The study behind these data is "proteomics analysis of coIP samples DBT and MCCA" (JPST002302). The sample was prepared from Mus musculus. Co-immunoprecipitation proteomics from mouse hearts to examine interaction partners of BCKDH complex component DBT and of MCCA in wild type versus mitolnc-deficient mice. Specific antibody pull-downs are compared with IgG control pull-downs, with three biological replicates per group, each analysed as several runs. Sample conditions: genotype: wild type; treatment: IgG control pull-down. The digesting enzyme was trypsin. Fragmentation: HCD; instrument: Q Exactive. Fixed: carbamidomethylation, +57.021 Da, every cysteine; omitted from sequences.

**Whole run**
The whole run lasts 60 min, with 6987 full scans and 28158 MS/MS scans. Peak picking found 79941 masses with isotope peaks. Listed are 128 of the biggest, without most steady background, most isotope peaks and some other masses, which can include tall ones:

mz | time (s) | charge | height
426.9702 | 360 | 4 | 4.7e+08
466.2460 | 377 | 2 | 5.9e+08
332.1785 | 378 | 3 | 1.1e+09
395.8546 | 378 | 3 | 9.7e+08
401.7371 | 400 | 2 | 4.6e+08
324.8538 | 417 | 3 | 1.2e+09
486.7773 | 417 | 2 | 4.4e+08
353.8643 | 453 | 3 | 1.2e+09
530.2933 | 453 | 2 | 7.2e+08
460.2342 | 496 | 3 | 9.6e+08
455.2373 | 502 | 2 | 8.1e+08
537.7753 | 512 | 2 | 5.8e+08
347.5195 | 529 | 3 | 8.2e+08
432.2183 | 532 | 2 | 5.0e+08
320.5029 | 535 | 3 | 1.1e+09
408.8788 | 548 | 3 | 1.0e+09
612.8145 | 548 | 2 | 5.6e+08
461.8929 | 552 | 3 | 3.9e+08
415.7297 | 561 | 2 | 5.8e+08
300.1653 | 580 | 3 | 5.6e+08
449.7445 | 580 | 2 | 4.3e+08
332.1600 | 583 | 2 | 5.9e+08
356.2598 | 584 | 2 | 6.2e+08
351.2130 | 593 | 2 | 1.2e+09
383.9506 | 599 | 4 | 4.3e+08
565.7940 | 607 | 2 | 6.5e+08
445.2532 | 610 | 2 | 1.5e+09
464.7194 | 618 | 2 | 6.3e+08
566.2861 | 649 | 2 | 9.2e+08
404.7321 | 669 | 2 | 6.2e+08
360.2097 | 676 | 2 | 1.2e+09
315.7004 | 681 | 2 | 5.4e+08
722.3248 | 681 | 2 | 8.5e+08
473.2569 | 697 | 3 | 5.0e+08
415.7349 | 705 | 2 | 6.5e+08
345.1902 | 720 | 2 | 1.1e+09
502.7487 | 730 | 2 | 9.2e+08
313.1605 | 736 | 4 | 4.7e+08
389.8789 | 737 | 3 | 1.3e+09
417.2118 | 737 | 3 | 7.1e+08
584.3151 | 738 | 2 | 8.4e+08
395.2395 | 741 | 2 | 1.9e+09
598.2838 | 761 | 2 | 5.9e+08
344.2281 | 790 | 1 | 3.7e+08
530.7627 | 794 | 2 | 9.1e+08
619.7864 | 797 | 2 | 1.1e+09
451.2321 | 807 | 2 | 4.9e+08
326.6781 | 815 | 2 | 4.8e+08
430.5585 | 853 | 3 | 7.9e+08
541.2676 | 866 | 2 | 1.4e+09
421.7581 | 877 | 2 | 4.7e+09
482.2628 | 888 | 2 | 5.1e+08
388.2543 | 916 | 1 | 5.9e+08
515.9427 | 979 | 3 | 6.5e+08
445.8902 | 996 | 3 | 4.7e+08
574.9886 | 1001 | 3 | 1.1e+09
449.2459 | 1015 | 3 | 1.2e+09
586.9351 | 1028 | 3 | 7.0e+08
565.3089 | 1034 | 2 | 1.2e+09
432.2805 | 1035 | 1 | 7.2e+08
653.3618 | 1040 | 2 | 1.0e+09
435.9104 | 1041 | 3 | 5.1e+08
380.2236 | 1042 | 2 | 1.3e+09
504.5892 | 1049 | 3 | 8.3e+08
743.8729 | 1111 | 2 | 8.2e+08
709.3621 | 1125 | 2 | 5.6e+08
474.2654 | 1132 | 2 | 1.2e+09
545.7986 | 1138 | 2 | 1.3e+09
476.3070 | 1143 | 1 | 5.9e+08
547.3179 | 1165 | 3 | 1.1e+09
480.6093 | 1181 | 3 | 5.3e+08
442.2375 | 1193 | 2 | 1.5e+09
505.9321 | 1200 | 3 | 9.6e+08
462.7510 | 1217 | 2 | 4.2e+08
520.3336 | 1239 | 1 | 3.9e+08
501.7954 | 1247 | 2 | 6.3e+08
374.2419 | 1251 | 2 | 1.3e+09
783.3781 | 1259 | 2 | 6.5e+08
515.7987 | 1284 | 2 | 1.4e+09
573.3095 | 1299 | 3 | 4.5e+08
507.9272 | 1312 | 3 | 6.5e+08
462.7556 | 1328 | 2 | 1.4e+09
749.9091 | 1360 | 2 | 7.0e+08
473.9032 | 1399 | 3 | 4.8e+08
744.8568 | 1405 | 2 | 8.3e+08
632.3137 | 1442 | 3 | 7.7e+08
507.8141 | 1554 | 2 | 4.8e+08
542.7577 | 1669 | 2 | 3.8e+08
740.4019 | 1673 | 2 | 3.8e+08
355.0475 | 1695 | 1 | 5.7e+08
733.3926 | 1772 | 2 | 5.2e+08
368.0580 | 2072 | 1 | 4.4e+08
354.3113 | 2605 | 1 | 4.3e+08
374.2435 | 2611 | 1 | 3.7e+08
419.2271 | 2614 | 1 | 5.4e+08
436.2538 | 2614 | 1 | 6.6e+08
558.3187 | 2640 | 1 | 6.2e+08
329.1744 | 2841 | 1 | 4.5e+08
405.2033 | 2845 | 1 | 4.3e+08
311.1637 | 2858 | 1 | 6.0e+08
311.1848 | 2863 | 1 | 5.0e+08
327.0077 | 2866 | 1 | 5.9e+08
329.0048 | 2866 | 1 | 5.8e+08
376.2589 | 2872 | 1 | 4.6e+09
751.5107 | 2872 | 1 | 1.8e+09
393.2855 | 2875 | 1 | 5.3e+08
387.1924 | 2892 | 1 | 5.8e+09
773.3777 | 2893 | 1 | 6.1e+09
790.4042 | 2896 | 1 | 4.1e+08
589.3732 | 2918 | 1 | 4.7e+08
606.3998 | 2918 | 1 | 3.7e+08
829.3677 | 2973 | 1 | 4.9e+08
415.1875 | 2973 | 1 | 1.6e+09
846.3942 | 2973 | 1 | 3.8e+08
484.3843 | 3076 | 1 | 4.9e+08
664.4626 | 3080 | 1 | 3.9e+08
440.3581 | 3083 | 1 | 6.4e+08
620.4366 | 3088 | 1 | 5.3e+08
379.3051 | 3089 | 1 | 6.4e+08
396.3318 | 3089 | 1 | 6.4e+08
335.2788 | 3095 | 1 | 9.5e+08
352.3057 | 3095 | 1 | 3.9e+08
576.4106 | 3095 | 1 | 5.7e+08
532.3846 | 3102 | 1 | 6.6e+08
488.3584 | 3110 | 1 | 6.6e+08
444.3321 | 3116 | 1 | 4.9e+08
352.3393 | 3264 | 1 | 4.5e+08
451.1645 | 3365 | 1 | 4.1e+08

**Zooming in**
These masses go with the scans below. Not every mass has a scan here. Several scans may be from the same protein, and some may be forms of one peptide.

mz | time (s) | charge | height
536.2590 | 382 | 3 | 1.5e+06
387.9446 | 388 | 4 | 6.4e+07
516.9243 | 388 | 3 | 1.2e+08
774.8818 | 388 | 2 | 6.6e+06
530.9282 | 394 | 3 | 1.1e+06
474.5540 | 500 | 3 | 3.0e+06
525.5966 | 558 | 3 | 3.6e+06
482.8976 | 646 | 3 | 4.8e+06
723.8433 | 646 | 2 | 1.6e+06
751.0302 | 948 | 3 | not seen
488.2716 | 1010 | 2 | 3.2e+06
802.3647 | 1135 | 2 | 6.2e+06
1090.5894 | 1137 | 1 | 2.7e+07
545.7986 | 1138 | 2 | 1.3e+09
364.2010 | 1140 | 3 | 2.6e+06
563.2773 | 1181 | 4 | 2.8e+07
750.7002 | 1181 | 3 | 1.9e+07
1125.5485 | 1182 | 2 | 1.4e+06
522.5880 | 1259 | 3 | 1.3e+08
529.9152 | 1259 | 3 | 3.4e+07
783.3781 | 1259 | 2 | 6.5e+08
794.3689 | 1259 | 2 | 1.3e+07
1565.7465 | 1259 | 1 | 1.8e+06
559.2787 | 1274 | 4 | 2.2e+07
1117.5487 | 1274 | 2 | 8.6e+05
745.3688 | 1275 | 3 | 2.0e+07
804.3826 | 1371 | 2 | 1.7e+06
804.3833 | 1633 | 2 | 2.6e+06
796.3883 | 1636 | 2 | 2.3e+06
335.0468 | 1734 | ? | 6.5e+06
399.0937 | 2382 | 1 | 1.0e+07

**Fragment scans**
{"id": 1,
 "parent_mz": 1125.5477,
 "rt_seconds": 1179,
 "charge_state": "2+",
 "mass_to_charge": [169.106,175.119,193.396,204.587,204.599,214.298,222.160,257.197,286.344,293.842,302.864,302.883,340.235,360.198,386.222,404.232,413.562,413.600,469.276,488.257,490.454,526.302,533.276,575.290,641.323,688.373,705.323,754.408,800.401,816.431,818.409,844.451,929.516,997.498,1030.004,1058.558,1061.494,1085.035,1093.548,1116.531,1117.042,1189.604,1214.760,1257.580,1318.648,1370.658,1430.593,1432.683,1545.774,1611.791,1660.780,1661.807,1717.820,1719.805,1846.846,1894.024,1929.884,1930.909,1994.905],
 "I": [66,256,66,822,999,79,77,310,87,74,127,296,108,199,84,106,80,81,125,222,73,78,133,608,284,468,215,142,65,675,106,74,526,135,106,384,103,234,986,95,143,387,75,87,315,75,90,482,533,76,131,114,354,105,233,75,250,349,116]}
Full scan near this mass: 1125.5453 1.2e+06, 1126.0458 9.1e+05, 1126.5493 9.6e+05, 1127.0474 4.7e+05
Ion assignments:
- 175.119: y1 +R
- 360.198: y3 +AN
- 488.257: y4 +Q
- 575.290: y5 +S
- 688.373: y6 +L
- 816.431: y7 +Q
- 929.516: y8 +I
- 1058.558: y9 +E
- 1189.604: y10 +M
- 1318.648: y11 +E
- 1432.683: y12 +N
- 1545.774: y13 +L
- 1717.820: y15 +GD
- 1846.846: y16 +E
- 257.197: b2 +KK
- 404.232: b3 +M[Oxidation]
- 533.276: b4 +E
- 705.323: b6 +GD
- 818.409: b7 +L
- 1061.494: b9 +NE
- 1929.884: y17-CH4SO
- 340.235: b3-CH4SO
- 386.222: b3-H2O
- 469.276: b4-CH4SO
- 526.302: b5-CH4SO
- 641.323: b6-CH4SO
- 754.408: b7-CH4SO
- 800.401: b7-H2O
- 997.498: b9-CH4SO
- 1257.580: b11-CH4SO
- 1370.658: b12-CH4SO
- 1093.548: p-CH4SO 2+
- 1116.531: p-H2O 2+
- 1117.042: p-NH3 2+
Peptide: KKM[Oxidation]EGDLNEMEIQLSQANR (99%)

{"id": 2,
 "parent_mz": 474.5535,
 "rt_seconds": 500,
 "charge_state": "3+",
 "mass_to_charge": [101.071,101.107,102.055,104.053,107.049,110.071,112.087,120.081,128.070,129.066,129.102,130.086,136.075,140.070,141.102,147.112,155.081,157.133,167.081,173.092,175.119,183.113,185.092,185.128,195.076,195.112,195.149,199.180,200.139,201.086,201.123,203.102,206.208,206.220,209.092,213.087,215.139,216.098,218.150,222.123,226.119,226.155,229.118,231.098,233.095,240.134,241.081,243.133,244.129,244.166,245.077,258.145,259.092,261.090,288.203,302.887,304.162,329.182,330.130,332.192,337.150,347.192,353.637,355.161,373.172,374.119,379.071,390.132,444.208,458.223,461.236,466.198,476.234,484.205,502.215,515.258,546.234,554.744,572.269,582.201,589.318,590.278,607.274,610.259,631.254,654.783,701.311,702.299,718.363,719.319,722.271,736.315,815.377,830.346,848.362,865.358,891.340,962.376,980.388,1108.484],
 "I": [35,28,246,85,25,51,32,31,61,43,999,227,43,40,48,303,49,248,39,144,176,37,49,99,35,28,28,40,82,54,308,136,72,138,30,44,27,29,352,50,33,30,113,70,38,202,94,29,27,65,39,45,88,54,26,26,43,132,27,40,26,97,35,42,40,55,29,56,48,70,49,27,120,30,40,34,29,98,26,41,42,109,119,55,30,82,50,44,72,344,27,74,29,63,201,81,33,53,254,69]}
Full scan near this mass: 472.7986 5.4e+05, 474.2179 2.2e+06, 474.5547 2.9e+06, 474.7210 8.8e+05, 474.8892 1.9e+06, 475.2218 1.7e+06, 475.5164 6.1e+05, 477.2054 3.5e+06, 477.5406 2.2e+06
Ion assignments:
- 147.112: y1 +K
- 218.150: y2 +A
- 347.192: y3 +Q[Deamidated]
- 476.234: y4 +E
- 607.274: y5 +M
- 736.315: y6 +E
- 865.358: y7 +E
- 980.388: y8 +D
- 1108.484: y9 +K
- 554.744: y9 2+
- 654.783: y11 2+ +AE
- 185.128: b2 +LA
- 815.377: b7
- 129.102: y1-H2O
- 130.086: y1-NH3
- 200.139: y2-H2O
- 201.123: y2-NH3
- 329.182: y3-H2O
- 458.223: y4-H2O
- 962.376: y8-H2O
- 546.234: y9-NH3 2+
- 610.259: y10-H2O 2+
- 157.133: a2
- 330.130: int. EQ[Deamidated]A
- 355.161: int. EKD-H2O
- 373.172: int. EKD
- 374.119: int. DEE
- 390.132: int. EEM
- 444.208: int. AEKD
- 502.215: int. EKDE
- 101.107: immonium K
- 102.055: immonium E
- 104.053: immonium M
Peptide: LAEKDEEMEQ[Deamidated]AK (99%)

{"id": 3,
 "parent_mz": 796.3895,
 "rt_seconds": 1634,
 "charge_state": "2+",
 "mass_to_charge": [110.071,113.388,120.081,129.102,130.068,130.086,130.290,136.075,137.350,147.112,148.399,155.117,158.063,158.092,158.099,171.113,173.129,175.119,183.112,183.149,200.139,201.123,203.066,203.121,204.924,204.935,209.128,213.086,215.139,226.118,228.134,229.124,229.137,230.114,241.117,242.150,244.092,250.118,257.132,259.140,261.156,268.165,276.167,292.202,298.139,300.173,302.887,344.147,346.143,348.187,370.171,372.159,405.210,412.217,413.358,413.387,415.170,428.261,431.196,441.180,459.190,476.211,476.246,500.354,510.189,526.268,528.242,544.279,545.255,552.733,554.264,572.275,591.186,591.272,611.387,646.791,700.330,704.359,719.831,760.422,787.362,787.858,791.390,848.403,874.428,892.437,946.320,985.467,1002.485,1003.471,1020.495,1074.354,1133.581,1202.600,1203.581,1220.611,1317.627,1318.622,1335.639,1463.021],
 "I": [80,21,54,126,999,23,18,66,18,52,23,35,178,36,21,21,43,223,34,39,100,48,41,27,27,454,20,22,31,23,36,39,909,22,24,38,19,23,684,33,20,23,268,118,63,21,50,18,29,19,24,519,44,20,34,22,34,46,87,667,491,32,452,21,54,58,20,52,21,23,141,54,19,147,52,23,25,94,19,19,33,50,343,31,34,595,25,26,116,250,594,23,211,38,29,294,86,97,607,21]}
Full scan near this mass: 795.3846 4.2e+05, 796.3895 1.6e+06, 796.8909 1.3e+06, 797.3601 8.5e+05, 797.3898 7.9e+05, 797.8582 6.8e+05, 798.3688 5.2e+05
Ion assignments:
- 175.119: y1 +R
- 276.167: y2 +T
- 405.210: y3 +E
- 476.246: y4 +A
- 591.272: y5 +D
- 704.359: y6 +L
- 791.390: y7 +S
- 892.437: y8 +T
- 1020.495: y9 +Q
- 1133.581: y10 +L
- 1220.611: y11 +S
- 1335.639: y12 +D
- 158.063: b1 +[Delta:H(2)C(2)]-M
- 257.132: b2 +V
- 372.159: b3 +D
- 459.190: b4 +S
- 572.275: b5 +L
- 700.330: b6 +Q
- 158.092: y1-NH3
- 259.140: y2-NH3
- 874.428: y8-H2O
- 1002.485: y9-H2O
- 1003.471: y9-NH3
- 1202.600: y11-H2O
- 1203.581: y11-NH3
- 1317.627: y12-H2O
- 1318.622: y12-NH3
- 441.180: b4-H2O
- 554.264: b5-H2O
- 130.068: a1
- 229.137: a2
- 431.196: a4
- 544.279: a5
- 173.129: int. SL-CO
- 183.112: int. SL-H2O
- 201.123: int. SL
- 203.066: int. DS
- 230.114: int. QT
- 242.150: int. LQ
Peptide: [Delta:H(2)C(2)]-MVDSLQTSLDAETR (90%)

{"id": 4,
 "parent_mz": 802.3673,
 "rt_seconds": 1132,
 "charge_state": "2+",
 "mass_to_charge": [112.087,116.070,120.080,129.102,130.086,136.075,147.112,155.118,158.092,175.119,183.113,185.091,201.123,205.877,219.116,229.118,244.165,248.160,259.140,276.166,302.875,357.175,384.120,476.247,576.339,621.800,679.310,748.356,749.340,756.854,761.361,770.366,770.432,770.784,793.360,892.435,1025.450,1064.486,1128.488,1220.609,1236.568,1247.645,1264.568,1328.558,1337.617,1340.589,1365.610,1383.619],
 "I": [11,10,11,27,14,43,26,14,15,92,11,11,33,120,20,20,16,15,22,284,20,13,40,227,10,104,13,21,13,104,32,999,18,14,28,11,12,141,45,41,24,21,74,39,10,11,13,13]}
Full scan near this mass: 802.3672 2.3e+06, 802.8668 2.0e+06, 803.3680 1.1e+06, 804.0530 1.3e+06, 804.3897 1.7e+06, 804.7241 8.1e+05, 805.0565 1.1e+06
Ion assignments:
- 175.119: y1 +R
- 276.166: y2 +T
- 476.247: y4 +AE
- 892.435: y8
- 1220.609: y11 +SLQ
- 679.310: y12 2+ +D[Cation:Na]
- 384.120: b3 +M[Oxidation]VD[Cation:Na]
- 1128.488: b10
- 1328.558: b12 +AE
- 158.092: y1-NH3
- 259.140: y2-NH3
- 1340.589: y12-NH3
- 183.113: b2-CH4SO
- 749.340: b7-CH4SO
- 1064.486: b10-CH4SO
- 1264.568: b12-CH4SO
- 1365.610: b13-CH4SO
- 219.116: a2
- 770.366: p-CH4SO 2+
- 793.360: p-H2O 2+
- 112.087: immonium R-NH3
Peptide: M[Oxidation]VDSLQTSLDAETR + a sodium ion in place of a proton (+21.982 Da) (site open) (40%); something else (60%)

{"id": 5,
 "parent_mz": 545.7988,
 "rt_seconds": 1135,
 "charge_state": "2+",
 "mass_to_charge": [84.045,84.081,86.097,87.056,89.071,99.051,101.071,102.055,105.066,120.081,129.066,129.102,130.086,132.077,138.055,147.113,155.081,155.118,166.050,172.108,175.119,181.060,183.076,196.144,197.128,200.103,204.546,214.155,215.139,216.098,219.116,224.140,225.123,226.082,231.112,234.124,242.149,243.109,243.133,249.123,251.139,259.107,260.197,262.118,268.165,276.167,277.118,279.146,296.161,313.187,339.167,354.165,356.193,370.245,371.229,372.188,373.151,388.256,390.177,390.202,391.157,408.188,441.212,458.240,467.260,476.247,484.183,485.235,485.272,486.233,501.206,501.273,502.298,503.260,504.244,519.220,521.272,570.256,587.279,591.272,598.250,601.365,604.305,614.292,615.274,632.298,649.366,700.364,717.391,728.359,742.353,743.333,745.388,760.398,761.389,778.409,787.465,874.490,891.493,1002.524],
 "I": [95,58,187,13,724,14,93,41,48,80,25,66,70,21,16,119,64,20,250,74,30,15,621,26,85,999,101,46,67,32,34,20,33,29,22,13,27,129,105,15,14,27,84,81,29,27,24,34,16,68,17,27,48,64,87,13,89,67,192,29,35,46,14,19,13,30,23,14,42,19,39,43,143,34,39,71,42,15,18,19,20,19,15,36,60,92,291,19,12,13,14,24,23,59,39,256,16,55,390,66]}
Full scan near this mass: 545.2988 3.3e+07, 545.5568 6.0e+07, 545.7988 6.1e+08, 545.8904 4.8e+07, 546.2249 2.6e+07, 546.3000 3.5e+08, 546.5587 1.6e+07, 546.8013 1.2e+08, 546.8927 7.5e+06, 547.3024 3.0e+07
Ion assignments:
- 147.113: y1 +K
- 260.197: y2 +I
- 388.256: y3 +Q
- 502.298: y4 +N
- 649.366: y5 +F
- 778.409: y6 +E
- 891.493: y7 +L
- 200.103: b2 +AQ
- 313.187: b3 +L
- 129.102: y1-H2O
- 130.086: y1-NH3
- 370.245: y3-H2O
- 371.229: y3-NH3
- 485.272: y4-NH3
- 760.398: y6-H2O
- 761.389: y6-NH3
- 1002.524: y8-NH3
- 501.273: y8-H2O 2+
- 183.076: b2-NH3
- 296.161: b3-NH3
- 172.108: a2
- 214.155: int. QL-CO
- 215.139: int. LE-CO
- 225.123: int. LE-H2O
- 234.124: int. FN-CO
- 242.149: int. QL
- 243.109: int. NQ
- 243.133: int. LE
- 249.123: int. EF-CO
- 259.107: int. EF-H2O
- 262.118: int. FN
- 277.118: int. EF
- 356.193: int. NQI
- 372.188: int. LEF-H2O
- 390.177: int. FNQ
- 390.202: int. LEF
- 503.260: int. FNQI
- 504.244: int. LEFN
- 519.220: int. EFNQ
- 84.045: immonium E-H2O
- 84.081: immonium K-NH3
- 86.097: immonium L/I
- 87.056: immonium N
- 101.071: immonium Q
- 102.055: immonium E
- 120.081: immonium F
Peptide: AQLEFNQIK (99%)

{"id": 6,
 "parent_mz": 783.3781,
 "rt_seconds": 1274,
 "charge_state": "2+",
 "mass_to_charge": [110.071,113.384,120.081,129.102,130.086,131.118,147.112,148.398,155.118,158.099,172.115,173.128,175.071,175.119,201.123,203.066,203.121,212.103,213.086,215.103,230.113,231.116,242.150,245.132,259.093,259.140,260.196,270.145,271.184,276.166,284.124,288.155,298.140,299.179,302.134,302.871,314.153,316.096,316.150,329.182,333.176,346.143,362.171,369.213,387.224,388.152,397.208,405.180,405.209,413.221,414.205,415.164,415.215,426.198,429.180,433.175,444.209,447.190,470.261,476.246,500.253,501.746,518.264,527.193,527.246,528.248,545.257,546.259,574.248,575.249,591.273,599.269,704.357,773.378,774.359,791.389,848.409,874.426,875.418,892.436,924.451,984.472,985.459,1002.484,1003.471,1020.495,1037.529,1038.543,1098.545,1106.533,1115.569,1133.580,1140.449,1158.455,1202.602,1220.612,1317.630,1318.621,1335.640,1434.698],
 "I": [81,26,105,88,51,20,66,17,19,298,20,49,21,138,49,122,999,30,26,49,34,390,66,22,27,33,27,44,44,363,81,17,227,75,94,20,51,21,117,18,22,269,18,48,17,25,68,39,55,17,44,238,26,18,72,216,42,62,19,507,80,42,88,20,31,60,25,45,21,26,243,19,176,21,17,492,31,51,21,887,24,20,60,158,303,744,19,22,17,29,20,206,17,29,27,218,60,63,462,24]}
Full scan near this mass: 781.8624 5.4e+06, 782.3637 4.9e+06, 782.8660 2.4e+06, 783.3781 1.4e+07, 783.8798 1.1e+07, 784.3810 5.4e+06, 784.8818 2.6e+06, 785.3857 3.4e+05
Relative to scan 3, this peptide measures about 26.02 Da lighter. Recurring here: that scan's y5, y6, y7, y8, y9, y10, y11 and y12. Shifted by that mass: that scan's b2 to 231.116, b3 to 346.143, b4 to 433.175, b5 to 546.259.
Ion assignments:
- 175.119: y1 +R
- 276.166: y2 +T
- 405.209: y3 +E
- 476.246: y4 +A
- 591.273: y5 +D
- 704.357: y6 +L
- 791.389: y7 +S
- 892.436: y8 +T
- 1020.495: y9 +Q
- 1133.580: y10 +L
- 1220.612: y11 +S
- 1335.640: y12 +D
- 1434.698: y13 +V
- 231.116: b2 +MV
- 346.143: b3 +D
- 433.175: b4 +S
- 546.259: b5 +L
- 259.140: y2-NH3
- 574.248: y5-NH3
- 773.378: y7-H2O
- 874.426: y8-H2O
- 875.418: y8-NH3
- 1002.484: y9-H2O
- 1003.471: y9-NH3
- 501.746: y9-H2O 2+
- 1115.569: y10-H2O
- 1202.602: y11-H2O
- 1317.630: y12-H2O
- 1318.621: y12-NH3
- 415.164: b4-H2O
- 528.248: b5-H2O
- 203.121: a2
- 405.180: a4
- 518.264: a5
- 173.128: int. SL-CO
- 175.071: int. DS-CO
- 201.123: int. SL
- 203.066: int. DS
- 212.103: int. QT-H2O
- 215.103: int. VD
- 230.113: int. QT
- 242.150: int. LQ
- 284.124: int. VDS-H2O
- 298.140: int. DSL-H2O
- 302.134: int. VDS
- 316.150: int. DSL
- 329.182: int. SLQ
- 444.209: int. DSLQ
Peptide: MVDSLQTSLDAETR (99%)

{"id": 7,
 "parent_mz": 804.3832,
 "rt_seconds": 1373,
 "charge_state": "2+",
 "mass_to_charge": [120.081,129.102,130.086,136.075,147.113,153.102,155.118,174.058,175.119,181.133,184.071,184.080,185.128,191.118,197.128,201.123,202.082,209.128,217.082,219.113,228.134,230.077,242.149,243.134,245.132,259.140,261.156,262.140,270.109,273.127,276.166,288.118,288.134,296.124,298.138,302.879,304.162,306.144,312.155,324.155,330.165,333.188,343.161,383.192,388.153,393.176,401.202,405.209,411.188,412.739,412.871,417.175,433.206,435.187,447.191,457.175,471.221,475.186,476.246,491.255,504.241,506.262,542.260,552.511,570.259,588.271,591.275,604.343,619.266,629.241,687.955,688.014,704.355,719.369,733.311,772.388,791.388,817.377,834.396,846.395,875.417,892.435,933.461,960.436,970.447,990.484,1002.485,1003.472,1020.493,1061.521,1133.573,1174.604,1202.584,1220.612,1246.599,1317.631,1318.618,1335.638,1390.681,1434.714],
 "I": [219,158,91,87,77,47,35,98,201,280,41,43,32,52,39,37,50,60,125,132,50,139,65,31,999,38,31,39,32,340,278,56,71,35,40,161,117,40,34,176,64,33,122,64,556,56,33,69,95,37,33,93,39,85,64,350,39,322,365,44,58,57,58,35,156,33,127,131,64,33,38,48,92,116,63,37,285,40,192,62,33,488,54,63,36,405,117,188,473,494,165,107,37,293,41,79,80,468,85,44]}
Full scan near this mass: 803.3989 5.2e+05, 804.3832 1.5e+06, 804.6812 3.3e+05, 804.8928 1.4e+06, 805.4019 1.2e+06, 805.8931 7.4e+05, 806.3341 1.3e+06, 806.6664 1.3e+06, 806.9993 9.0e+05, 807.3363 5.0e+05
Compared with scan 6, the neutral mass is about 42.01 Da heavier. Recurring here: that scan's y6, y7, y8, y9, y10, y11, y12 and y13. Shifted by that mass: that scan's b2 to 273.127, b3 to 388.153, b4 to 475.186, b5 to 588.271.
Ion assignments:
- 175.119: y1 +R
- 276.166: y2 +T
- 405.209: y3 +E
- 476.246: y4 +A
- 591.275: y5 +D
- 704.355: y6 +L
- 791.388: y7 +S
- 892.435: y8 +T
- 1020.493: y9 +Q
- 1133.573: y10 +L
- 1220.612: y11 +S
- 1335.638: y12 +D
- 1434.714: y13 +V
- 174.058: b1 +[Acetyl]-M
- 273.127: b2 +V
- 388.153: b3 +D
- 475.186: b4 +S
- 588.271: b5 +L
- 817.377: b7 +QT
- 259.140: y2-NH3
- 875.417: y8-NH3
- 1002.485: y9-H2O
- 1003.472: y9-NH3
- 1317.631: y12-H2O
- 1318.618: y12-NH3
- 457.175: b4-H2O
- 570.259: b5-H2O
- 245.132: a2
- 447.191: a4
- 201.123: int. SL
- 242.149: int. LQ
Peptide: [Acetyl]-MVDSLQTSLDAETR (85%); something else (15%)

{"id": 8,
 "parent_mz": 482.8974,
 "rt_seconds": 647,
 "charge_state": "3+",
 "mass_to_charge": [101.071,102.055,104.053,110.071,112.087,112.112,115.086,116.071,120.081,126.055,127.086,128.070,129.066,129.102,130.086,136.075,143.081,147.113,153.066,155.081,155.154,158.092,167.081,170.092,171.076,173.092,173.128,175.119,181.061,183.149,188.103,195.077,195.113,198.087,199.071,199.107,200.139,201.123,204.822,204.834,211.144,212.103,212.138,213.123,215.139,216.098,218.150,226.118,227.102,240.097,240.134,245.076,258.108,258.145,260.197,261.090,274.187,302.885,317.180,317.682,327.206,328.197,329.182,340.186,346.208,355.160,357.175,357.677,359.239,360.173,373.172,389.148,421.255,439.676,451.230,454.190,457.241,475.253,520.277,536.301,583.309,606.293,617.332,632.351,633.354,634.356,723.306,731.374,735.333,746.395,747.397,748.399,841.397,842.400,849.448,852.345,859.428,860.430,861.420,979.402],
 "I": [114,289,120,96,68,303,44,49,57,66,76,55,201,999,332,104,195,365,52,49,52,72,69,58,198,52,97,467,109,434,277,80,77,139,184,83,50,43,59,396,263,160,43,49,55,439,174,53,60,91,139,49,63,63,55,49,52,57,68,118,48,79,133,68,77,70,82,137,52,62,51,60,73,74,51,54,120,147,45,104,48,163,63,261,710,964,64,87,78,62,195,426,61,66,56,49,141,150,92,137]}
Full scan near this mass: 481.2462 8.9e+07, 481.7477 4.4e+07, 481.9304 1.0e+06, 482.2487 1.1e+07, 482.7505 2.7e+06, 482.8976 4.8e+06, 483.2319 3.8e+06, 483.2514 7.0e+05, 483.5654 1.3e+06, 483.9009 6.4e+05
Ion assignments:
- 147.113: y1 +K
- 218.150: y2 +A
- 346.208: y3 +Q
- 475.253: y4 +E
- 606.293: y5 +M
- 735.333: y6 +E
- 979.402: y8 +DE
- 211.144: b2 +[Delta:H(2)C(2)]-LA
- 340.186: b3 +E
- 583.309: b5 +KD
- 841.397: b7 +EE
- 129.102: y1-H2O
- 130.086: y1-NH3
- 200.139: y2-H2O
- 201.123: y2-NH3
- 328.197: y3-H2O
- 329.182: y3-NH3
- 457.241: y4-H2O
- 112.112: a1
- 183.149: a2
- 355.160: int. EKD-H2O
- 373.172: int. EKD
- 389.148: int. MEQ
- 101.071: immonium Q
- 102.055: immonium E
- 104.053: immonium M
- 842.400: b7 iso1
Peptide: [Delta:H(2)C(2)]-LAEKDEEMEQAK (90%)

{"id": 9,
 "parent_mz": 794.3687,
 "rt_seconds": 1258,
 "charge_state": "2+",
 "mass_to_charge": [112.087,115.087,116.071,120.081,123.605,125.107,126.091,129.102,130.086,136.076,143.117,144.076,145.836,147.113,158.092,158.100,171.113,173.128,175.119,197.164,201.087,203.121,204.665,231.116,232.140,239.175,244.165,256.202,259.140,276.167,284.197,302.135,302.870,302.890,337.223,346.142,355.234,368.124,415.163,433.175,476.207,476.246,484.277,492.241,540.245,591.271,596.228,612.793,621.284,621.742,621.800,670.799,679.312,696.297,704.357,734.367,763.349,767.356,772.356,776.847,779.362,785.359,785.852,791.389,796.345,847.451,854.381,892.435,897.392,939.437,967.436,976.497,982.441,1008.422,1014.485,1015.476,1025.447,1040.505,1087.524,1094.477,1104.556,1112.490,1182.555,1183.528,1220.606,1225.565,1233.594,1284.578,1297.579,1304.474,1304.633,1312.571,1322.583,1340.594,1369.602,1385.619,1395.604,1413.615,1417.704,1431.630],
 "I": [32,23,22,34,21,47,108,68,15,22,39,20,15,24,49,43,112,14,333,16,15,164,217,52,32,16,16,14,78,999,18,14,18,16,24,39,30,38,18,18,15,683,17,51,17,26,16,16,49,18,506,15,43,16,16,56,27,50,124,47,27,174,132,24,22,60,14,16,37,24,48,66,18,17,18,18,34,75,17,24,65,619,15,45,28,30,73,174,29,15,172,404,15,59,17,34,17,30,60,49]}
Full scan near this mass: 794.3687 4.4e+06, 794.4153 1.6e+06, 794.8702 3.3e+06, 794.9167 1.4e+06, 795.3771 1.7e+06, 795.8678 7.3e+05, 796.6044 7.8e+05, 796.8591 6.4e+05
Against scan 6, the neutral mass is about 21.98 Da heavier. Shared peaks include that scan's y1, y2, y4, y5, y6, y7, y8 and y11. Shifted by that mass: scan 6's b3 to 368.124.
Ion assignments:
- 175.119: y1 +R
- 276.167: y2 +T
- 476.246: y4 +AE
- 591.271: y5 +D
- 704.357: y6 +L
- 791.389: y7 +S
- 892.435: y8 +T
- 1220.606: y11 +SLQ
- 679.312: y12 2+ +D[Cation:Na]
- 231.116: b2 +MV
- 368.124: b3 +D[Cation:Na]
- 696.297: b6 +SLQ
- 1112.490: b10
- 1183.528: b11 +A
- 1312.571: b12 +E
- 1413.615: b13 +T
- 158.092: y1-NH3
- 259.140: y2-NH3
- 1340.594: y12-NH3
- 670.799: y12-NH3 2+
- 1094.477: b10-H2O
- 1395.604: b13-H2O
- 203.121: a2
- 1284.578: a12
- 1385.619: a13
- 785.359: p-H2O 2+
- 785.852: p-NH3 2+
- 201.087: int. AE
- 302.135: int. AET
- 112.087: immonium R-NH3
Peptide: MVDSLQTSLDAETR with a sodium ion in place of a proton (+21.982 Da) (unlocalised) (90%)

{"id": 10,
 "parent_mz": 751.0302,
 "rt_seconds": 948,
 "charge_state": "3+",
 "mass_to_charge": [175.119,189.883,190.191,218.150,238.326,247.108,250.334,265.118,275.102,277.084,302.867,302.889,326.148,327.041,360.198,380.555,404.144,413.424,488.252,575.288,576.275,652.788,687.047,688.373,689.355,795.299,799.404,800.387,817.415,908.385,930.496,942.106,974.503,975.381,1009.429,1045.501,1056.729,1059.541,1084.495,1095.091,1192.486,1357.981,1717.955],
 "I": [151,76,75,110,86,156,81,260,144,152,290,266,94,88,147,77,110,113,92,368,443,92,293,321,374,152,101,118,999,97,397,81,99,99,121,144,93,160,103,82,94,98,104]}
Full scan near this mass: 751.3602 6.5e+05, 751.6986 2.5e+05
Against scan 1, the neutral mass is about 0.99 Da heavier. Shared peaks include scan 1's y1, y3, y4, y5 and y6. Moved by the same mass: scan 1's y7 to 817.415, y8 to 930.496, y9 to 1059.541.
Ion assignments:
- 175.119: y1 +R
- 360.198: y3 +AN
- 488.252: y4 +Q
- 575.288: y5 +S
- 688.373: y6 +L
- 817.415: y7 +Q[Deamidated]
- 930.496: y8 +I
- 1059.541: y9 +E
- 1045.501: b9
- 799.404: y7-H2O
- 800.387: y7-NH3
- 277.084: int. EM[Oxidation]
Peptide: KKMEGDLNEM[Oxidation]EIQ[Deamidated]LSQANR (65%); KKMEGDLNEM[Oxidation]EIQLSQ[Deamidated]ANR (25%)
Same sequence; the site is what is uncertain.

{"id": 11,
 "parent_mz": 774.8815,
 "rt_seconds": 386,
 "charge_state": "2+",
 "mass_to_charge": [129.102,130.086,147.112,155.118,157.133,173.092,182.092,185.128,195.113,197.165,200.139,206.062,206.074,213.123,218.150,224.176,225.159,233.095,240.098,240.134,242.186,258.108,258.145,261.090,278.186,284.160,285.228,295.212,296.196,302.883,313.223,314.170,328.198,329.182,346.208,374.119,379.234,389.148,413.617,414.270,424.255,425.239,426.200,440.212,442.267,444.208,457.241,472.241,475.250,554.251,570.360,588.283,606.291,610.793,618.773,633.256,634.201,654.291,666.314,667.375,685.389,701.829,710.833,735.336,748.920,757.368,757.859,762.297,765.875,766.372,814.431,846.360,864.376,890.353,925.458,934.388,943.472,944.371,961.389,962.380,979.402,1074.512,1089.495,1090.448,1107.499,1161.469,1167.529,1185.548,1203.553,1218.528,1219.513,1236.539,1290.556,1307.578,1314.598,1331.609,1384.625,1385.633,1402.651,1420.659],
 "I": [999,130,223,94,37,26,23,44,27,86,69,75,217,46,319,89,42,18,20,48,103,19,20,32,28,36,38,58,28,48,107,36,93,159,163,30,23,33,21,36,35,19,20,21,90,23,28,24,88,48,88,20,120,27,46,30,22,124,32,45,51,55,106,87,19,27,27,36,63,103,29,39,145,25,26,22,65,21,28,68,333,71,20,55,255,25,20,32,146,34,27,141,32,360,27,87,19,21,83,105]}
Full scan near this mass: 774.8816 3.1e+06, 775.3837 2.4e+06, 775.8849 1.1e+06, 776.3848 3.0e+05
Against scan 8, the neutral mass is about 102.08 Da heavier. Shared peaks include scan 8's y1, y2, y3, y4, y5, y6 and y8. Moved by the same mass: scan 8's b2 to 313.223 (b3 here), b3 to 442.267 (b4 here), b5 to 685.389 (b6 here), b7 to 943.472 (b8 here).
Ion assignments:
- 147.112: y1 +K
- 218.150: y2 +A
- 346.208: y3 +Q
- 475.250: y4 +E
- 606.291: y5 +M
- 735.336: y6 +E
- 864.376: y7 +E
- 979.402: y8 +D
- 1107.499: y9 +K
- 554.251: y9 2+
- 1236.539: y10 +E
- 618.773: y10 2+
- 1307.578: y11 +A
- 654.291: y11 2+
- 1420.659: y12 +L
- 710.833: y12 2+
- 242.186: b2 +KL
- 313.223: b3 +A
- 442.267: b4 +E
- 570.360: b5 +K
- 685.389: b6 +D
- 814.431: b7 +E
- 943.472: b8 +E
- 472.241: b8 2+
- 1074.512: b9 +M
- 1203.553: b10 +E
- 1331.609: b11 +Q
- 666.314: b11 2+
- 1402.651: b12 +A
- 701.829: b12 2+
- 129.102: y1-H2O
- 130.086: y1-NH3
- 200.139: y2-H2O
- 328.198: y3-H2O
- 329.182: y3-NH3
- 457.241: y4-H2O
- 588.283: y5-H2O
- 846.360: y7-H2O
- 961.389: y8-H2O
- 962.380: y8-NH3
- 1089.495: y9-H2O
- 1218.528: y10-H2O
- 1219.513: y10-NH3
- 1290.556: y11-NH3
- 224.176: b2-H2O
- 225.159: b2-NH3
- 295.212: b3-H2O
- 296.196: b3-NH3
- 424.255: b4-H2O
- 425.239: b4-NH3
- 667.375: b6-H2O
- 925.458: b8-H2O
- 1185.548: b10-H2O
- 1314.598: b11-NH3
- 1385.633: b12-NH3
- 285.228: a3
- 414.270: a4
- 765.875: p-H2O 2+
- 766.372: p-NH3 2+
- 157.133: int. LA-CO
- 185.128: int. LA
- 233.095: int. EM-CO
- 240.098: int. EQ-H2O
- 240.134: int. EK-H2O
- 258.108: int. EQ
- 258.145: int. EK
- 261.090: int. EM
- 314.170: int. LAE
- 374.119: int. DEE
- 389.148: int. MEQ
- 444.208: int. AEKD
Peptide: KLAEKDEEMEQAK (99%)

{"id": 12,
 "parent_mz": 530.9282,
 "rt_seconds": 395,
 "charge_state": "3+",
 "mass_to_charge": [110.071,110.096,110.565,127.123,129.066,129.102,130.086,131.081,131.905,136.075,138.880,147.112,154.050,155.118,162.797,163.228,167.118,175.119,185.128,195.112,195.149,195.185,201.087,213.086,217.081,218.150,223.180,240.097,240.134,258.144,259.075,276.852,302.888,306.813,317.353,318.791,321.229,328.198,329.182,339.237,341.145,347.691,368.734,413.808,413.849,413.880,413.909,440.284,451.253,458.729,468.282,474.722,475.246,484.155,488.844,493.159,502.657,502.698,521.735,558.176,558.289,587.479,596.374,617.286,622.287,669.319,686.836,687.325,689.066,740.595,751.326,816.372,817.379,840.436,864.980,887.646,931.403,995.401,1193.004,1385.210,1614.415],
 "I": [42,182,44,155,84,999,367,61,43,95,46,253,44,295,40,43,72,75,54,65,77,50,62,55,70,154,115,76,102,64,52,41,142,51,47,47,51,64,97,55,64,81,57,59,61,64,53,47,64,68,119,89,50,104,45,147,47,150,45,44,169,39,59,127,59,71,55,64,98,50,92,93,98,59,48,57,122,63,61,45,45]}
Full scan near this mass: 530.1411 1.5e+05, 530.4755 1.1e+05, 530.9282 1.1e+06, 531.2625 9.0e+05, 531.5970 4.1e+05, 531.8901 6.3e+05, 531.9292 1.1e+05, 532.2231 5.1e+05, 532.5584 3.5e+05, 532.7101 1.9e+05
Relative to scan 11, the neutral mass is about 42.01 Da heavier. The peaks in common include that scan's y1, y2 and y4. Moved by the same mass, divided by the ion's charge: that scan's b11 2+ to 687.325.
Ion assignments:
- 147.112: y1 +K
- 218.150: y2 +A
- 475.246: y4 +EQ
- 622.287: y5 +M[Oxidation]
- 751.326: y6 +E
- 995.401: y8 +DE
- 155.118: b1 +[Delta:H(2)C(2)]-K
- 339.237: b3 +LA
- 468.282: b4 +E
- 596.374: b5 +K
- 840.436: b7 +DE
- 687.325: b11 2+
- 129.102: y1-H2O
- 130.086: y1-NH3
- 328.198: y3-H2O
- 329.182: y3-NH3
- 558.289: y5-CH4SO
- 816.372: y7-CH4SO
- 931.403: y8-CH4SO
- 321.229: b3-H2O
- 451.253: b4-NH3
- 347.691: b6-NH3 2+
- 127.123: a1
- 440.284: a4
- 817.379: y7-CH4SO iso1
Peptide: [Delta:H(2)C(2)]-KLAEKDEEM[Oxidation]EQAK (90%)

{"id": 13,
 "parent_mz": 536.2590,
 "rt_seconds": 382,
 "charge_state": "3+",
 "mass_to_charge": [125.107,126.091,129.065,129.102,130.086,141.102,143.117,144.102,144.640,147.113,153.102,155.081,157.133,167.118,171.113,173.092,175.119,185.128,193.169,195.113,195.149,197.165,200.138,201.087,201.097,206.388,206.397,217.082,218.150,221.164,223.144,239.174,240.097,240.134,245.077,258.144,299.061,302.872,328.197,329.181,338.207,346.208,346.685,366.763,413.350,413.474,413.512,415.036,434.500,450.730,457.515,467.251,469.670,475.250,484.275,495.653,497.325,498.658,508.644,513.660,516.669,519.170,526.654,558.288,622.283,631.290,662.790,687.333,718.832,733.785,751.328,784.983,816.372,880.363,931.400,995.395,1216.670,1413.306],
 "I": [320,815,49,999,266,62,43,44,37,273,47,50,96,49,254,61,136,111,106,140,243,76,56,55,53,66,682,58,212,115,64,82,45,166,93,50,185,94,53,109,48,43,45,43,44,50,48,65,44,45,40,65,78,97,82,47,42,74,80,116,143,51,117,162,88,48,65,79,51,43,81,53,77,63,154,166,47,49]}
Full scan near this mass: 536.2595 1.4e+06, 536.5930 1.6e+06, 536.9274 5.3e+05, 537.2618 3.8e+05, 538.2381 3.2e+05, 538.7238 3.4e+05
Relative to scan 12, the neutral mass is about 15.99 Da heavier. The peaks in common include that scan's y1, y2, y4, y5, y6 and y8. Moved by the same mass: that scan's b1 to 171.113, b4 to 484.275.
Ion assignments:
- 147.113: y1 +K
- 218.150: y2 +A
- 346.208: y3 +Q
- 475.250: y4 +E
- 622.283: y5 +M[Oxidation]
- 751.328: y6 +E
- 880.363: y7 +E
- 995.395: y8 +D
- 718.832: y12 2+
- 171.113: b1 +[Acetyl]-K
- 484.275: b4 +LAE
- 631.290: b10 2+
- 129.102: y1-H2O
- 130.086: y1-NH3
- 200.138: y2-H2O
- 328.197: y3-H2O
- 329.181: y3-NH3
- 558.288: y5-CH4SO
- 687.333: y6-CH4SO
- 816.372: y7-CH4SO
- 931.400: y8-CH4SO
- 338.207: b3-NH3
- 467.251: b4-NH3
- 143.117: a1
Peptide: [Acetyl]-KLAEKDEEM[Oxidation]EQAK (90%)

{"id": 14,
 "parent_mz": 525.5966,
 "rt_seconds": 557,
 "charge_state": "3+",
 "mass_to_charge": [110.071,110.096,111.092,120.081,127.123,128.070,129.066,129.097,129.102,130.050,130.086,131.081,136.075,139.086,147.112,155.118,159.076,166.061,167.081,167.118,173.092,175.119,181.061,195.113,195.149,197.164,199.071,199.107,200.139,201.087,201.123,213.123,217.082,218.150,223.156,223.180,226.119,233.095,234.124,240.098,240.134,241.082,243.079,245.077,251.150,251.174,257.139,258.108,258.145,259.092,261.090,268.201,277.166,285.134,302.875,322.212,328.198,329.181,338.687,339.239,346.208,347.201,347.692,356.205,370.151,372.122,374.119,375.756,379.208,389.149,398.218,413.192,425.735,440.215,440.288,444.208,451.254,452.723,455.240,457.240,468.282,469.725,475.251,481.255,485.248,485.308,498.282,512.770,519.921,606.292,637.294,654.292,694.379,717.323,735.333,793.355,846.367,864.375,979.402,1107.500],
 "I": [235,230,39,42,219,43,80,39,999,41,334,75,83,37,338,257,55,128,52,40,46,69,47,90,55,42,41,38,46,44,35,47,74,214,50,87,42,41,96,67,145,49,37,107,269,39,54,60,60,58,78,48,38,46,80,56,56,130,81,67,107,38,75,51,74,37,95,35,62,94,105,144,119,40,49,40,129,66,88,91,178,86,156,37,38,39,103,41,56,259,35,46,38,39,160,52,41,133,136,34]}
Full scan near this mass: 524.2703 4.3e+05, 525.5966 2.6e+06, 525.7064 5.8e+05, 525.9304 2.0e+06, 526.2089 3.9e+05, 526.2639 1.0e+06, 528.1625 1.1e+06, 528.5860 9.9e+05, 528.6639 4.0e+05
Relative to scan 12, this peptide measures about 15.99 Da lighter. Shared peaks include scan 12's b1, b3, b4, y1, y2 and y4. Moved by the same mass: scan 12's y5 to 606.292, y6 to 735.333, y8 to 979.402.
Ion assignments:
- 147.112: y1 +K
- 218.150: y2 +A
- 346.208: y3 +Q
- 475.251: y4 +E
- 606.292: y5 +M
- 735.333: y6 +E
- 864.375: y7 +E
- 979.402: y8 +D
- 1107.500: y9 +K
- 654.292: y11 2+ +AE
- 155.118: b1 +[Delta:H(2)C(2)]-K
- 268.201: b2 +L
- 339.239: b3 +A
- 468.282: b4 +E
- 356.205: b6 2+ +KD
- 485.248: b8 2+ +EE
- 129.102: y1-H2O
- 130.086: y1-NH3
- 200.139: y2-H2O
- 201.123: y2-NH3
- 328.198: y3-H2O
- 329.181: y3-NH3
- 457.240: y4-H2O
- 717.323: y6-H2O
- 846.367: y7-H2O
- 251.174: b2-NH3
- 322.212: b3-NH3
- 451.254: b4-NH3
- 694.379: b6-NH3
- 347.201: b6-H2O 2+
- 347.692: b6-NH3 2+
- 127.123: a1
- 440.288: a4
- 519.921: p-NH3 3+
- 374.119: int. DEE
- 389.149: int. MEQ
- 444.208: int. AEKD
Peptide: [Delta:H(2)C(2)]-KLAEKDEEMEQAK (90%)

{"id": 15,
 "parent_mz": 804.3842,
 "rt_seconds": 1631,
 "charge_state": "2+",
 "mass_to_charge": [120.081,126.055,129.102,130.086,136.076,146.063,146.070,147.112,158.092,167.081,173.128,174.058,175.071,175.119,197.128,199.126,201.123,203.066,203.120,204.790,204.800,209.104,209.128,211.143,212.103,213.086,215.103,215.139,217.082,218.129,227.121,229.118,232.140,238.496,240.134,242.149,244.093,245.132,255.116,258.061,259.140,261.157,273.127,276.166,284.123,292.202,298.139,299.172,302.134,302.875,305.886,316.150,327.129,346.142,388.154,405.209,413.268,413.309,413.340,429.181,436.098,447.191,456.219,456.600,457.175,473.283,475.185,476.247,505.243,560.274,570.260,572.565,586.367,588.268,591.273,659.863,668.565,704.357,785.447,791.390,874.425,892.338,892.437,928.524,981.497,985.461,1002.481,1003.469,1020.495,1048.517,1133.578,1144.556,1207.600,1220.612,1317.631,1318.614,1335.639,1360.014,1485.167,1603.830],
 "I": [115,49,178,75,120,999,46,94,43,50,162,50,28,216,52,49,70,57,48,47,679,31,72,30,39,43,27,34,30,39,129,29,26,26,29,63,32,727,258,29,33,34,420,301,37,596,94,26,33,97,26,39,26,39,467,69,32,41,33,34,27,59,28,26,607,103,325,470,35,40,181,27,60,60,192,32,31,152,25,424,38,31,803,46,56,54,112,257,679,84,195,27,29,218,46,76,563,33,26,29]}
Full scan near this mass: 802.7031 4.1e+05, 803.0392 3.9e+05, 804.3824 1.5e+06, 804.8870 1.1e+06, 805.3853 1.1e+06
Against scan 3, the neutral mass is about 15.99 Da heavier. Shared peaks include that scan's y5, y6, y7, y8, y9, y10, y11 and y12. Shifted by that mass: scan 3's b1 to 174.058, b2 to 273.127, b3 to 388.154, b4 to 475.185, b5 to 588.268.
Ion assignments:
- 175.119: y1 +R
- 276.166: y2 +T
- 405.209: y3 +E
- 476.247: y4 +A
- 591.273: y5 +D
- 704.357: y6 +L
- 791.390: y7 +S
- 892.437: y8 +T
- 1020.495: y9 +Q
- 1133.578: y10 +L
- 1220.612: y11 +S
- 1335.639: y12 +D
- 174.058: b1 +[Delta:H(2)C(2)]-M[Oxidation]
- 273.127: b2 +V
- 388.154: b3 +D
- 475.185: b4 +S
- 588.268: b5 +L
- 158.092: y1-NH3
- 259.140: y2-NH3
- 874.425: y8-H2O
- 1002.481: y9-H2O
- 1003.469: y9-NH3
- 1317.631: y12-H2O
- 1318.614: y12-NH3
- 209.128: b2-CH4SO
- 255.116: b2-H2O
- 457.175: b4-H2O
- 570.260: b5-H2O
- 146.063: a1
- 245.132: a2
- 447.191: a4
- 560.274: a5
- 173.128: int. SL-CO
- 175.071: int. DS-CO
- 201.123: int. SL
- 203.066: int. DS
- 215.103: int. VD
- 229.118: int. LD
- 242.149: int. LQ
- 284.123: int. VDS-H2O
- 298.139: int. DSL-H2O
- 302.134: int. VDS
- 316.150: int. DSL
Peptide: [Delta:H(2)C(2)]-M[Oxidation]VDSLQTSLDAETR (85%); something else (15%)

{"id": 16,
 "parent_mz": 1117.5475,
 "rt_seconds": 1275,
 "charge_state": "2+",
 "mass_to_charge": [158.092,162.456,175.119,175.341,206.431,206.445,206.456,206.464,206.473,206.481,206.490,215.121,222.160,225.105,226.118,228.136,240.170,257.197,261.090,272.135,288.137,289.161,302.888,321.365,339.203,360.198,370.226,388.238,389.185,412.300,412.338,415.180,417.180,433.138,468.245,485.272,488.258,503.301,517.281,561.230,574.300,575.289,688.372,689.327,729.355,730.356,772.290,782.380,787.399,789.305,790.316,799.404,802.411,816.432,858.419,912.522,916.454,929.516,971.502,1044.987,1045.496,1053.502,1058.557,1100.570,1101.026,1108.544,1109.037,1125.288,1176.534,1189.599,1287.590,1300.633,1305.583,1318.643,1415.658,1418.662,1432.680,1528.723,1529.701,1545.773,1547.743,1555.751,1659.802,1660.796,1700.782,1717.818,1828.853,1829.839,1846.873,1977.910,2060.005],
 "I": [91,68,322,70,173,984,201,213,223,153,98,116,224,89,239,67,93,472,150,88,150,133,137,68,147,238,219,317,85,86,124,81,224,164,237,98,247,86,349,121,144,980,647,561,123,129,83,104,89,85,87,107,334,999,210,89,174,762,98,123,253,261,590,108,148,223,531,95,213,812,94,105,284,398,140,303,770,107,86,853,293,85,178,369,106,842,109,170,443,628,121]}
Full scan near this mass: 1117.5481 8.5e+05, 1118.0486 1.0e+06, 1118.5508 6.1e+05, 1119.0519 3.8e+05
Compared with scan 1, this peptide measures about 16.00 Da lighter. Shared peaks include scan 1's y8, y9, y10, y11, y12, y13, y15 and y16. Moved by the same mass: that scan's b3 to 388.238, b4 to 517.281, b6 to 689.327, b7 to 802.411, b9 to 1045.496.
Ion assignments:
- 175.119: y1 +R
- 289.161: y2 +N
- 360.198: y3 +A
- 488.258: y4 +Q
- 575.289: y5 +S
- 688.372: y6 +L
- 816.432: y7 +Q
- 929.516: y8 +I
- 1058.557: y9 +E
- 1189.599: y10 +M
- 1318.643: y11 +E
- 1432.680: y12 +N
- 1545.773: y13 +L
- 1660.796: y14 +D
- 1717.818: y15 +G
- 1846.873: y16 +E
- 1977.910: y17 +M
- 1053.502: y18 2+ +K
- 257.197: b2 +KK
- 388.238: b3 +M
- 517.281: b4 +E
- 574.300: b5 +G
- 689.327: b6 +D
- 802.411: b7 +L
- 916.454: b8 +N
- 1045.496: b9 +E
- 1176.534: b10 +M
- 1305.583: b11 +E
- 1418.662: b12 +I
- 1659.802: b14 +QL
- 158.092: y1-NH3
- 272.135: y2-NH3
- 799.404: y7-NH3
- 1300.633: y11-H2O
- 1415.658: y12-NH3
- 1700.782: y15-NH3
- 1828.853: y16-H2O
- 1829.839: y16-NH3
- 1044.987: y18-NH3 2+
- 240.170: b2-NH3
- 370.226: b3-H2O
- 1528.723: b13-H2O
- 1529.701: b13-NH3
- 1108.544: p-H2O 2+
- 1109.037: p-NH3 2+
- 228.136: int. LN
- 261.090: int. ME
- 389.185: int. KME
- 415.180: int. EGDL
- 433.138: int. MEGD
Peptide: KKMEGDLNEMEIQLSQANR (99%)

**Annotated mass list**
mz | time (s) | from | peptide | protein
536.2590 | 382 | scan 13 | [Acetyl]-KLAEKDEEM[Oxidation]EQAK | Myh6 (or a close relative)
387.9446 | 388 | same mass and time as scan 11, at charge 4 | KLAEKDEEMEQAK | Myh6 (or a close relative)
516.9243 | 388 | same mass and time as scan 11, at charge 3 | KLAEKDEEMEQAK | Myh6 (or a close relative)
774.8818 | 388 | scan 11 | KLAEKDEEMEQAK | Myh6 (or a close relative)
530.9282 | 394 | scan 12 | [Delta:H(2)C(2)]-KLAEKDEEM[Oxidation]EQAK | Myh6 (or a close relative)
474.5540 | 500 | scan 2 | LAEKDEEMEQ[Deamidated]AK | Myh6 (or a close relative)
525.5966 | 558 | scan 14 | [Delta:H(2)C(2)]-KLAEKDEEMEQAK | Myh6 (or a close relative)
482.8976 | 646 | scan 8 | [Delta:H(2)C(2)]-LAEKDEEMEQAK | Myh6 (or a close relative)
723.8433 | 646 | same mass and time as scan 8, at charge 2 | [Delta:H(2)C(2)]-LAEKDEEMEQAK | Myh6 (or a close relative)
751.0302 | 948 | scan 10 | KKMEGDLNEM[Oxidation]EIQ[Deamidated]LSQANR (site uncertain) | Myh6
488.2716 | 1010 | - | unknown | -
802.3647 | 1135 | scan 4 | M[Oxidation]VDSLQTSLDAETR and a sodium ion in place of a proton (+21.982 Da), position not fixed by the fragments (only a guess) | Myh6 (or a close relative), if the peptide is right
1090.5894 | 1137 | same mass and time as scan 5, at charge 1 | AQLEFNQIK | Myh6 (or a close relative)
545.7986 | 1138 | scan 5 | AQLEFNQIK | Myh6 (or a close relative)
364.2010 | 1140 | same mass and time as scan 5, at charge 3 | AQLEFNQIK | Myh6 (or a close relative)
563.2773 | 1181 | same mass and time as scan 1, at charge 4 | KKM[Oxidation]EGDLNEMEIQLSQANR | Myh6
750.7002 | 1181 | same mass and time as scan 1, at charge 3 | KKM[Oxidation]EGDLNEMEIQLSQANR | Myh6
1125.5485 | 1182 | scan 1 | KKM[Oxidation]EGDLNEMEIQLSQANR | Myh6
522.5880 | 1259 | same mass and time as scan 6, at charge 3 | MVDSLQTSLDAETR | Myh6 (or a close relative)
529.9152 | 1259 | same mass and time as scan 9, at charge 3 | MVDSLQTSLDAETR and a sodium ion in place of a proton (+21.982 Da), position not fixed by the fragments | Myh6 (or a close relative)
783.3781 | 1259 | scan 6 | MVDSLQTSLDAETR | Myh6 (or a close relative)
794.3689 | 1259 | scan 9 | MVDSLQTSLDAETR and a sodium ion in place of a proton (+21.982 Da), position not fixed by the fragments | Myh6 (or a close relative)
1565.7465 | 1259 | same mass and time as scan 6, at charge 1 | MVDSLQTSLDAETR | Myh6 (or a close relative)
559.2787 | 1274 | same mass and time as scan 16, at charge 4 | KKMEGDLNEMEIQLSQANR | Myh6
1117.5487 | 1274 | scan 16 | KKMEGDLNEMEIQLSQANR | Myh6
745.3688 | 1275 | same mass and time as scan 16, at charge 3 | KKMEGDLNEMEIQLSQANR | Myh6
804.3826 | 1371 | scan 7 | [Acetyl]-MVDSLQTSLDAETR | Myh6 (or a close relative)
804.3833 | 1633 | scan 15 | [Delta:H(2)C(2)]-M[Oxidation]VDSLQTSLDAETR | Myh6 (or a close relative)
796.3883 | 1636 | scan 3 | [Delta:H(2)C(2)]-MVDSLQTSLDAETR | Myh6 (or a close relative)
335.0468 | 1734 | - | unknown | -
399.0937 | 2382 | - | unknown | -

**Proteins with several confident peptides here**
- Scans 1, 2, 3, 5, 6, 7, 8, 9, 10, 11, 12, 13, 14, 15 and 16: 5 peptides of Myosin-6 (Myh6, Q02566). These scans cover residues 1563-1571, 1577-1589, 1595-1608 and 1618-1636 of its 1938 residues. 4 of the peptides could also come from a close relative. Scan 4 may belong here too.